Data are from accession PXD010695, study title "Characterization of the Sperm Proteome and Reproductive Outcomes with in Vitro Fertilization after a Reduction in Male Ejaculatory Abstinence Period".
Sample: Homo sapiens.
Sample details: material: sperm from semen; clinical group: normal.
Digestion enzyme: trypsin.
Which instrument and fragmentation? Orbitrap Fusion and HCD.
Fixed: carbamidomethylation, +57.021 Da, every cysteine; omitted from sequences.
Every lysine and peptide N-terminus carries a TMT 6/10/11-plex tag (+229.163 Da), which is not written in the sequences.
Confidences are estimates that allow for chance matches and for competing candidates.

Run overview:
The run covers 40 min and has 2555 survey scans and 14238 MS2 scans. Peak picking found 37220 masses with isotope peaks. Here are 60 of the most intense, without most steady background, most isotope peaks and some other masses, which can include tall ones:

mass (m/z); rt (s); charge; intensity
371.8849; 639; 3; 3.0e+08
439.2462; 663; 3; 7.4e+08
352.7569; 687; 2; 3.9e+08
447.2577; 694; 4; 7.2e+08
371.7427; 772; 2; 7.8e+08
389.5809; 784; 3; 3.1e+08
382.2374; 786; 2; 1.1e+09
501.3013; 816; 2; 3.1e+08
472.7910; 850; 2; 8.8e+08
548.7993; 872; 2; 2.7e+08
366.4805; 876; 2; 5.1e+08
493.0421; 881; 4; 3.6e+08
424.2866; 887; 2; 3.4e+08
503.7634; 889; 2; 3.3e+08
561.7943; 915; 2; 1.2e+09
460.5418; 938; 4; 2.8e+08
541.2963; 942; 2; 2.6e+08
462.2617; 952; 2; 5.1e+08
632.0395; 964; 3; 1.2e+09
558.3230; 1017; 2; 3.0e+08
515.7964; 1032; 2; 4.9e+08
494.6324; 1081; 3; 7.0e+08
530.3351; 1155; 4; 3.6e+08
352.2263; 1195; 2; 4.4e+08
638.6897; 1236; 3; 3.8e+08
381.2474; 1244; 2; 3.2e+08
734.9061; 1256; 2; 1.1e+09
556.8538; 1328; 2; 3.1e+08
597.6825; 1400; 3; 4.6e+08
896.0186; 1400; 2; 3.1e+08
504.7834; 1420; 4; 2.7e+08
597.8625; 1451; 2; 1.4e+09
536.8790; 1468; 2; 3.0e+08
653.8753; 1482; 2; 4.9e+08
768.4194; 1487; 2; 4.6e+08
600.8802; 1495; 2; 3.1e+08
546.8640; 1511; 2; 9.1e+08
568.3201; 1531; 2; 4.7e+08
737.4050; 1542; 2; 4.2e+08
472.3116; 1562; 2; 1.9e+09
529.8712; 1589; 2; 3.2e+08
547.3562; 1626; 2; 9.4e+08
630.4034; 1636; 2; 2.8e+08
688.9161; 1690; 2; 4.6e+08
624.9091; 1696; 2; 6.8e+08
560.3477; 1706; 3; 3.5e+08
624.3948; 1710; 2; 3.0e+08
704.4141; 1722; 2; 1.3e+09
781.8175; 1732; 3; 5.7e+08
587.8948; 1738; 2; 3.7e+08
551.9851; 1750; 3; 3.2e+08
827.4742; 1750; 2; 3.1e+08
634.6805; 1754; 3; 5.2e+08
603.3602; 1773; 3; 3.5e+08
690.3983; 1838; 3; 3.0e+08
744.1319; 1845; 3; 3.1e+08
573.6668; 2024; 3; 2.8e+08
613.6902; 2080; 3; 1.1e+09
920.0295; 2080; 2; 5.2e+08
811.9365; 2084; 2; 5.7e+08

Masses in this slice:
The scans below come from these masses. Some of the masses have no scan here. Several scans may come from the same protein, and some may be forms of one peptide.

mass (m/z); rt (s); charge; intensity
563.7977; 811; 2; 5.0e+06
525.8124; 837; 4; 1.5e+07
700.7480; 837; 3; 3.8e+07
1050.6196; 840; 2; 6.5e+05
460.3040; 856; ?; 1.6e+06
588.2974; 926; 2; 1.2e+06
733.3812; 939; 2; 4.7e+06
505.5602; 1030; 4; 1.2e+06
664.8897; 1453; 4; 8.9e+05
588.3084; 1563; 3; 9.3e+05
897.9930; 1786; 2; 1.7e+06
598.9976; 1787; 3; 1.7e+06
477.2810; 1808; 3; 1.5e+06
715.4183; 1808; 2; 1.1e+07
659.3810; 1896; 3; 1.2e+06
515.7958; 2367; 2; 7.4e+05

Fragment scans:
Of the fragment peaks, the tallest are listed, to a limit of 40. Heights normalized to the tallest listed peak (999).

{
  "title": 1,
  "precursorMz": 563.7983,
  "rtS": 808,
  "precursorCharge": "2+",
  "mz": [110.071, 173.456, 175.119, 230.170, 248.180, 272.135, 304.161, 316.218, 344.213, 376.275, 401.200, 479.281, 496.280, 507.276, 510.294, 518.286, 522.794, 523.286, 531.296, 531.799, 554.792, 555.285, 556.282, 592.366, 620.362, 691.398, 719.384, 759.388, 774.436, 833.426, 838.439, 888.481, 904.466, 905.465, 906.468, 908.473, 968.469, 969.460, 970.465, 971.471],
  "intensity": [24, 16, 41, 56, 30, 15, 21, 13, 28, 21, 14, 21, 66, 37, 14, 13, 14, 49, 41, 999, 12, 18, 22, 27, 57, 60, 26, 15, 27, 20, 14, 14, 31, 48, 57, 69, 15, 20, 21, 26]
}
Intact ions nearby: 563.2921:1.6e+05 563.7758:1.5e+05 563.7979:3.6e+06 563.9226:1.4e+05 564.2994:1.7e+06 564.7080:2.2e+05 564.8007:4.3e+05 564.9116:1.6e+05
Identified fragments: y1 at 175.119, b1 at 344.213, b2 at 507.276, b3 at 620.362, b4 at 691.398, b5 at 838.439, y2-NH3 at 272.135, y6-CH4SO at 719.384, b5-CH4SO at 774.436, b6-CH4SO at 888.481, a1 at 316.218, a2 at 479.281, a3 at 592.366, precursor-CH4SO(2+) at 531.799, precursor-H2O(2+) at 554.792, precursor-NH3(2+) at 555.285, tag ion at 230.170
Ranked matches:
- NYIAM[+15.9949]NR (0.99)
Source protein: Cilia- and flagella-associated protein 77 (CFAP77, Q6ZQR2)

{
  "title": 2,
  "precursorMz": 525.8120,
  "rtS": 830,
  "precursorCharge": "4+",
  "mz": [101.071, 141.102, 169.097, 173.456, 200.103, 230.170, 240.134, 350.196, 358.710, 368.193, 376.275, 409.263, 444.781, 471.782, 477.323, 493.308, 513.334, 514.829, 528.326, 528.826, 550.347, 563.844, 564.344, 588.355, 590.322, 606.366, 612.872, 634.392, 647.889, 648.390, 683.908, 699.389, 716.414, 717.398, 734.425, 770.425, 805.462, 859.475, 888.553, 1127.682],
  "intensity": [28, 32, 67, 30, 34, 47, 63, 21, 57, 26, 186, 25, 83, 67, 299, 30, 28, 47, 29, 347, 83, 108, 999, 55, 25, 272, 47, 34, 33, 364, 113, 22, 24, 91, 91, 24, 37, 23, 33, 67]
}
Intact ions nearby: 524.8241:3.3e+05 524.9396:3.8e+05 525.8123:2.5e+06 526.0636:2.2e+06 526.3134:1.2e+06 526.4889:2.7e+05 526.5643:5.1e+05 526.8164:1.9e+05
Identified fragments: y1 at 376.275, y2 at 477.323, y3 at 606.366, y4 at 734.425, y5 at 805.462, b3(2+) at 409.263, b4 at 888.553, b4(2+) at 444.781, b5(2+) at 493.308, b6(2+) at 528.826, b7 at 1127.682, b7(2+) at 564.344, b8(2+) at 612.872, b9(2+) at 648.390, b10(2+) at 683.908, y3-H2O at 588.355, y4-H2O at 716.414, y4-NH3 at 717.398, y4-H2O(2+) at 358.710, y6-NH3 at 859.475, internal-AP-CO at 141.102, internal-AP at 169.097, internal-AQ at 200.103, internal-APA at 240.134, internal-PAAQ at 368.193, imm Q at 101.071, tag ion at 230.170
Ranked matches:
- KTEAPAAPAAQETK (0.99)
Source protein: Brain acid soluble protein 1 (BASP1, P80723)

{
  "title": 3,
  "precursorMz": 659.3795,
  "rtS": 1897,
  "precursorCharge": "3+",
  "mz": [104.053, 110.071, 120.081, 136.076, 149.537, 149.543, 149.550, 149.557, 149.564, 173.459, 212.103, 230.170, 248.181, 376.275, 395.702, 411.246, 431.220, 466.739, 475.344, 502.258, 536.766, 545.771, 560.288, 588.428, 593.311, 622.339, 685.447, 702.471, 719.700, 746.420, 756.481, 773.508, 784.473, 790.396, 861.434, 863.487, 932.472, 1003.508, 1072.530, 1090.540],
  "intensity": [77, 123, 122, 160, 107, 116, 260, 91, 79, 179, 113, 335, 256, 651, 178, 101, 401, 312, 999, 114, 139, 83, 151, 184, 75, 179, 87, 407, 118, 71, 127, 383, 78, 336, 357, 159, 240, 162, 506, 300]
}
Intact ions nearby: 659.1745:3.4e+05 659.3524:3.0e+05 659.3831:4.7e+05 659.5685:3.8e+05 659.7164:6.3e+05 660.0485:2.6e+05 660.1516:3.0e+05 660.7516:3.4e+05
Identified fragments: y1 at 376.275, y2 at 475.344, y3 at 588.428, y4 at 702.471, y5 at 773.508, b3 at 560.288, b5 at 790.396, b6 at 861.434, b7 at 932.472, b8 at 1003.508, b9 at 1090.540, y4-NH3 at 685.447, y5-NH3 at 756.481, b9-H2O at 1072.530, imm M at 104.053, tag ion at 230.170
Ranked matches:
- SQN[+0.9840]VMAAASIANIVK (0.85)
- SQ[+0.9840]NVMAAASIANIVK (0.10)
The site of the modification is ambiguous.
Source protein: T-complex protein 1 subunit alpha (TCP1, P17987)

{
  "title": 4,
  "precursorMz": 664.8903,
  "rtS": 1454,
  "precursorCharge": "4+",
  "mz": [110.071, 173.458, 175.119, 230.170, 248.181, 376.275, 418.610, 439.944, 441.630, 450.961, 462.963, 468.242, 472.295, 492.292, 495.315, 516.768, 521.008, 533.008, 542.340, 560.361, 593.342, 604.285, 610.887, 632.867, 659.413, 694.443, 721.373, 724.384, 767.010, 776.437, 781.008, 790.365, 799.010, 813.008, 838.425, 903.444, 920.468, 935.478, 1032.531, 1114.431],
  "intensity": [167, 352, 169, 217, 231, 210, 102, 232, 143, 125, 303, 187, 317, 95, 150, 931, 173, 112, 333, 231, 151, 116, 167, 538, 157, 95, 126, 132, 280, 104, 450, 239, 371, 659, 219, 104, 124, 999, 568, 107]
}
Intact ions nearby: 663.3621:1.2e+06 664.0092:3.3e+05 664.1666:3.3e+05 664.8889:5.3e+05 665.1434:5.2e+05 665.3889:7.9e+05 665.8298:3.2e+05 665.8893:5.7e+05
Identified fragments: y1 at 175.119, y4 at 492.292, y5 at 593.342, y6 at 724.384, y7 at 838.425, y8 at 935.478, y8(2+) at 468.242, y9 at 1032.531, y9(2+) at 516.768, b4(2+) at 610.887, b5(2+) at 659.413, b5(3+) at 439.944, b6(3+) at 472.295, b8(2+) at 813.008, b8(3+) at 542.340, tag ion at 230.170
Ranked matches:
- M[+15.9949]KKEPPPLPPNMTFGIR (0.99)
Source protein: Cilia- and flagella-associated protein 77 (CFAP77, Q6ZQR2)

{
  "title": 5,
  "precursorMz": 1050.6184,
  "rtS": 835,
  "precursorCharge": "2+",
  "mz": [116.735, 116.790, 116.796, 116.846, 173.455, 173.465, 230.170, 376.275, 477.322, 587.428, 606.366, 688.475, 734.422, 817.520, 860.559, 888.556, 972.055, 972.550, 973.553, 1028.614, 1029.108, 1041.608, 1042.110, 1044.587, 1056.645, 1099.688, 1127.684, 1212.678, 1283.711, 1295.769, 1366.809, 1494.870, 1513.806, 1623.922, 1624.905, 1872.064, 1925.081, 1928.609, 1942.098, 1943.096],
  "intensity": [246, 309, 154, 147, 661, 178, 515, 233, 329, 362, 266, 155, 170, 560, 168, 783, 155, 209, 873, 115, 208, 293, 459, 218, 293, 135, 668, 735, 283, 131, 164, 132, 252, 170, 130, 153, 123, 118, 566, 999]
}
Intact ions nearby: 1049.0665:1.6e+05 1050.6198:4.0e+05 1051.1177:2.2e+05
Same neutral mass as scan 2, at another charge and at about the same time. Recurring here: scan 2's b4, b7, y1, y2, y3 and y4.
Identified fragments: y1 at 376.275, y2 at 477.322, y3 at 606.366, y4 at 734.422, y7 at 973.553, y8 at 1044.587, y10 at 1212.678, y11 at 1283.711, y13 at 1513.806, b1 at 587.428, b2 at 688.475, b3 at 817.520, b4 at 888.556, b6 at 1056.645, b7 at 1127.684, b9 at 1295.769, b10 at 1366.809, b11 at 1494.870, b12 at 1623.922, a4 at 860.559, a7 at 1099.688, precursor-H2O(2+) at 1041.608, precursor-NH3(2+) at 1042.110, tag ion at 230.170
Ranked matches:
- KTEAPAAPAAQETK (0.99)
Source protein: Brain acid soluble protein 1 (BASP1, P80723)

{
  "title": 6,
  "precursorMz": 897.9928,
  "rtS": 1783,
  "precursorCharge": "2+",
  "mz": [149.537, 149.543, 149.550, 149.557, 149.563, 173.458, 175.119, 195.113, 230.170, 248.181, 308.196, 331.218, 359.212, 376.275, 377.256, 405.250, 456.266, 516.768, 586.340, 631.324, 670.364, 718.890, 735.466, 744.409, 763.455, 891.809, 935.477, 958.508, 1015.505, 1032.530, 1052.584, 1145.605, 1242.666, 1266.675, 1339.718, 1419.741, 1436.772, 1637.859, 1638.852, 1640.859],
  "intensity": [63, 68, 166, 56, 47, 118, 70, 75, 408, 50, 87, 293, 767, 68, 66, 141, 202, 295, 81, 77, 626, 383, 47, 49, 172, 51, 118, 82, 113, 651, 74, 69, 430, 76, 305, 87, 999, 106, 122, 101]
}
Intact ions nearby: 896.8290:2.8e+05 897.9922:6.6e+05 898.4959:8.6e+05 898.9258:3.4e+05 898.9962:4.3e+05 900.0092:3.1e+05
Relative to scan 4, the neutral mass is about 861.56 Da lighter. Recurring here: that scan's y1, y8, y9 and y9(2+).
Identified fragments: y1 at 175.119, y8 at 935.477, y9 at 1032.530, y9(2+) at 516.768, y10 at 1145.605, y11 at 1242.666, y12 at 1339.718, y12(2+) at 670.364, y13 at 1436.772, y13(2+) at 718.890, b1 at 359.212, b2 at 456.266, b5 at 763.455, y9-NH3 at 1015.505, y13-NH3 at 1419.741, a1 at 331.218, internal-PP at 195.113, internal-PPL at 308.196, internal-PPPL at 405.250, tag ion at 230.170
Ranked matches:
- EPPPLPPNMTFGIR (0.99)
Source protein: Cilia- and flagella-associated protein 77 (CFAP77, Q6ZQR2)

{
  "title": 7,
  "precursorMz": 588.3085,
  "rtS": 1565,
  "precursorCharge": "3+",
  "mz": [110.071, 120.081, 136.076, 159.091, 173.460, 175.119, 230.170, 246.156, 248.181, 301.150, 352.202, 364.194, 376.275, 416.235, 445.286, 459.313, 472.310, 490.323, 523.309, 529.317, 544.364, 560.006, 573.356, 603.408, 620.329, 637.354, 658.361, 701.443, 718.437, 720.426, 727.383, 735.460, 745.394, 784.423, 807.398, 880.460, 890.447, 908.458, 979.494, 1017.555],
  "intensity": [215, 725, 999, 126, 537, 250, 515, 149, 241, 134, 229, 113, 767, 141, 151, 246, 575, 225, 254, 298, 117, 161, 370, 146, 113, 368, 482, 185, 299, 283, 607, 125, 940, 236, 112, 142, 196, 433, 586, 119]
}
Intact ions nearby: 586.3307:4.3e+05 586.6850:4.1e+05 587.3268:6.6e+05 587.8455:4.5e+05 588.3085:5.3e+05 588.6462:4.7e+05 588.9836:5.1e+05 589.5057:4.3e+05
Identified fragments: y1 at 376.275, y2 at 523.309, y3 at 637.354, y4 at 784.423, b2 at 416.235, b3 at 529.317, b4 at 658.361, b5 at 745.394, b6 at 908.458, b7 at 979.494, y2-CH4SO at 459.313, y3-CH4SO at 573.356, y3-NH3 at 620.329, y4-CH4SO at 720.426, b5-H2O at 727.383, b6-H2O at 890.447, a6 at 880.460, imm F at 120.081, imm Y at 136.076, tag ion at 230.170
Ranked matches:
- N[+0.9840]ALESYAFNM[+15.9949]K (0.98)
Source protein: Heat shock 70 kDa protein 1A (HSPA1A, P0DMV8) (or a close relative)

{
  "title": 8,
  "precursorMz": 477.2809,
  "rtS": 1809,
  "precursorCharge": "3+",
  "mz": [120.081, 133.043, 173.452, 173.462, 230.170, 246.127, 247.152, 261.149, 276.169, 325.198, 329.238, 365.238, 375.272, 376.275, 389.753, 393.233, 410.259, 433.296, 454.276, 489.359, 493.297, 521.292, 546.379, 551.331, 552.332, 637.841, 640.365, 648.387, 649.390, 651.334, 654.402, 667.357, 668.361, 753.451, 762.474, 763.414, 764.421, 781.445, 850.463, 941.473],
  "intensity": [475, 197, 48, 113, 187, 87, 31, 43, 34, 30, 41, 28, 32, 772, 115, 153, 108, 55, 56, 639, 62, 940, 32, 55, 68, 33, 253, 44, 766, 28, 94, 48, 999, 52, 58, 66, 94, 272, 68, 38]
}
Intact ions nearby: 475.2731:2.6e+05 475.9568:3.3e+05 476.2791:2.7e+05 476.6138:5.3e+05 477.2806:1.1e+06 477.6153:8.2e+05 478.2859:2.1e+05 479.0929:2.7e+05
Identified fragments: y1 at 376.275, y2 at 489.359, y3 at 649.390, y3(2+) at 325.198, y4 at 762.474, b1 at 393.233, b2 at 521.292, b3 at 668.361, b4 at 781.445, b5 at 941.473, b3-NH3 at 651.334, b4-NH3 at 764.421, a1 at 365.238, a2 at 493.297, a3 at 640.365, a4 at 753.451, imm F at 120.081, imm C(cam) at 133.043, tag ion at 230.170
Ranked matches:
- YQFLCLK (0.99)
Source protein: Tubulin-specific chaperone E (TBCE, Q15813)

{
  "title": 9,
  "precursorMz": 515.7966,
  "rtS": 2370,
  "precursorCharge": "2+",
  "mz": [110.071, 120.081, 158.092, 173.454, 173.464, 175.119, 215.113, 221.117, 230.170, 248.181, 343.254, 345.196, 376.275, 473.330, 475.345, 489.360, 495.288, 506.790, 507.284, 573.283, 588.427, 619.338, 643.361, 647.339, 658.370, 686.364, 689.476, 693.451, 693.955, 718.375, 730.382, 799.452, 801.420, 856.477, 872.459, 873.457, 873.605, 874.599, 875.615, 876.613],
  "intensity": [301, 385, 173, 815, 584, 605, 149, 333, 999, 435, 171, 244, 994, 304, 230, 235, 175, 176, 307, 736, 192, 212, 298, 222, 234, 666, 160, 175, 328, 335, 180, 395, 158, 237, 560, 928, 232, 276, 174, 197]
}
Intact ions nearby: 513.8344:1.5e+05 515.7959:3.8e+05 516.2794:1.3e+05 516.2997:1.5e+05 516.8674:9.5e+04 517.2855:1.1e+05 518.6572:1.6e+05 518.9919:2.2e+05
Identified fragments: y1 at 175.119, b1 at 345.196, b3 at 573.283, b4 at 686.364, b5 at 799.452, b6 at 856.477, y1-NH3 at 158.092, y2-NH3 at 215.113, a4 at 658.370, precursor-H2O(2+) at 506.790, precursor-NH3(2+) at 507.284, tag ion at 230.170
Ranked matches:
- DNNLLGR (0.95)
Source protein: Heat shock 70 kDa protein 1A (HSPA1A, P0DMV8) (or a close relative)

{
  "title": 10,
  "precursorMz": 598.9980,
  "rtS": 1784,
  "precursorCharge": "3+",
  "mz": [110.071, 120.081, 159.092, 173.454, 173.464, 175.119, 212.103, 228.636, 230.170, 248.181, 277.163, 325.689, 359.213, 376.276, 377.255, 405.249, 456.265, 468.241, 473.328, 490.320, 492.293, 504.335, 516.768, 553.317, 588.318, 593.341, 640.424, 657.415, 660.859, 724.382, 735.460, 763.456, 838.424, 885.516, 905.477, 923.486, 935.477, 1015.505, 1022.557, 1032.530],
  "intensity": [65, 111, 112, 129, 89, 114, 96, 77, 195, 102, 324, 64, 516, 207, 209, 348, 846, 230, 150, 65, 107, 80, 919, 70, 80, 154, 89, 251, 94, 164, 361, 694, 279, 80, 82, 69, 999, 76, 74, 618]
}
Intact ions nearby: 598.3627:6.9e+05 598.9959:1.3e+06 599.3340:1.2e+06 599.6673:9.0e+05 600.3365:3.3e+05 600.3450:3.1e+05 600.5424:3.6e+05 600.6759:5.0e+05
Same neutral mass as scan 6, in a different charge state and at about the same time. The peaks in common include that scan's b1, b2, b5, y1, y8, y9 and y9(2+).
Identified fragments: y1 at 175.119, y4 at 492.293, y5 at 593.341, y6 at 724.382, y7 at 838.424, y8 at 935.477, y8(2+) at 468.241, y9 at 1032.530, y9(2+) at 516.768, b1 at 359.213, b2 at 456.265, b3 at 553.317, b5 at 763.456, y9-NH3 at 1015.505, a5 at 735.460, internal-PN at 212.103, internal-PPPL at 405.249, imm F at 120.081, tag ion at 230.170
Ranked matches:
- EPPPLPPNMTFGIR (0.99)
Source protein: Cilia- and flagella-associated protein 77 (CFAP77, Q6ZQR2)

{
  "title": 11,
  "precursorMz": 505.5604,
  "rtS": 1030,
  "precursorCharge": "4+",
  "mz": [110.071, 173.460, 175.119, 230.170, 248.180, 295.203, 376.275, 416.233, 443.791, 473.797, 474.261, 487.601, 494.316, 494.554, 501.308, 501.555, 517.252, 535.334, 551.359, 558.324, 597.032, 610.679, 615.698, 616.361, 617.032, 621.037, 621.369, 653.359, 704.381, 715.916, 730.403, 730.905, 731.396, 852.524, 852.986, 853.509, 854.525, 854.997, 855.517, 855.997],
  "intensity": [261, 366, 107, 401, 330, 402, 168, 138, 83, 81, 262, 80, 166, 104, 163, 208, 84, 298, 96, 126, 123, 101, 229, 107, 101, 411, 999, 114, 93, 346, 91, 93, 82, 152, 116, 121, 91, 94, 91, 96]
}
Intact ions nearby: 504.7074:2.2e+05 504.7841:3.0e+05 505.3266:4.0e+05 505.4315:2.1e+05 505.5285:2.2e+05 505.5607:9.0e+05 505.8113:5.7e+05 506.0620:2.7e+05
Identified fragments: y1 at 175.119, y3(2+) at 295.203, y10(3+) at 535.334, b2 at 416.233, b4(2+) at 443.791, b5(2+) at 494.316, b9(2+) at 715.916, y8-H2O(2+) at 558.324, precursor-NH3(4+) at 501.308, tag ion at 230.170, precursor-NH3(4+) 13C at 501.555
Ranked matches:
- AN[+0.9840]KITITNDKGR (0.40)
Source protein: Heat shock 70 kDa protein 1A (HSPA1A, P0DMV8) (or a close relative), if the peptide is right

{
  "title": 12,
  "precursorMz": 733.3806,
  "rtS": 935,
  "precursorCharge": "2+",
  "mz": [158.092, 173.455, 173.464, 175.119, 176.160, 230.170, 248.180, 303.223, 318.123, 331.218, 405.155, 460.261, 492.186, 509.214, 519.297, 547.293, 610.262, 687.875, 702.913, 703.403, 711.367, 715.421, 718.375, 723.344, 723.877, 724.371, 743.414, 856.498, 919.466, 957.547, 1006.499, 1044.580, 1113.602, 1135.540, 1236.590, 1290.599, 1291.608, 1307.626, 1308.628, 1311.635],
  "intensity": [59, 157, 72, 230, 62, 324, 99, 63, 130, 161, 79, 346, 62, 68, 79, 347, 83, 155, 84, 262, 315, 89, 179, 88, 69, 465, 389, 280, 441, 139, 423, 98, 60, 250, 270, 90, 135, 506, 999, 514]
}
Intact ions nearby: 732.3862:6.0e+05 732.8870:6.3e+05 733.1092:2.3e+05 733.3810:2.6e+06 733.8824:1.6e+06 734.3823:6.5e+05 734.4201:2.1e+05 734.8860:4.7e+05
Identified fragments: y1 at 175.119, y4 at 509.214, y5 at 610.262, y6 at 723.344, y8 at 919.466, y9 at 1006.499, y10 at 1135.540, b1 at 331.218, b2 at 460.261, b3 at 547.293, b5 at 743.414, b6 at 856.498, b7 at 957.547, b8 at 1044.580, y1-NH3 at 158.092, y2-NH3 at 318.123, y3-NH3 at 405.155, y4-NH3 at 492.186, b9-H2O at 1113.602, a1 at 303.223, a3 at 519.297, a5 at 715.421, precursor-H2O(2+) at 724.371, tag ion at 230.170
Ranked matches:
- TESPVLTSSCR (0.99)
Source protein: Protein unc-45 homolog A (UNC45A, Q9H3U1)

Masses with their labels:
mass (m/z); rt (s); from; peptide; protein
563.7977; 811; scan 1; NYIAM[+15.9949]NR; CFAP77
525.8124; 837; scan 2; KTEAPAAPAAQETK; BASP1
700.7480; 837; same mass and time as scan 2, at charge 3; KTEAPAAPAAQETK; BASP1
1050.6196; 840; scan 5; KTEAPAAPAAQETK; BASP1
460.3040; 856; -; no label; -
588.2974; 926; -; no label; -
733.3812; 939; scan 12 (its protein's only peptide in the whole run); TESPVLTSSCR; UNC45A (rests on one peptide)
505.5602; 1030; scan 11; AN[+0.9840]KITITNDKGR (only a guess); HSPA1A (or a close relative), if the peptide is right
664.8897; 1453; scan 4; M[+15.9949]KKEPPPLPPNMTFGIR; CFAP77
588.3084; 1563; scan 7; N[+0.9840]ALESYAFNM[+15.9949]K; HSPA1A (or a close relative)
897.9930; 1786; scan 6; EPPPLPPNMTFGIR; CFAP77
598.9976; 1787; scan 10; EPPPLPPNMTFGIR; CFAP77
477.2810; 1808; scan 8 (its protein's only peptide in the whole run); YQFLCLK; TBCE (rests on one peptide)
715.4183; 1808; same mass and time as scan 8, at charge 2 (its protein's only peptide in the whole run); YQFLCLK; TBCE (rests on one peptide)
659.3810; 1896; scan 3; SQN[+0.9840]VMAAASIANIVK (site uncertain); TCP1
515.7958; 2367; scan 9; DNNLLGR; HSPA1A (or a close relative)

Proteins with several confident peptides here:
- Scans 1, 4, 6 and 10: 3 peptides of Cilia- and flagella-associated protein 77 (CFAP77, Q6ZQR2). These scans cover residues 155-161 and 193-209 of its 320 residues.
- Scans 7 and 9: 2 peptides of Heat shock 70 kDa protein 1A (HSPA1A, P0DMV8). These scans cover residues 452-458 and 540-550 of its 641 residues. Each could also come from a close relative. Scan 11 may belong here too.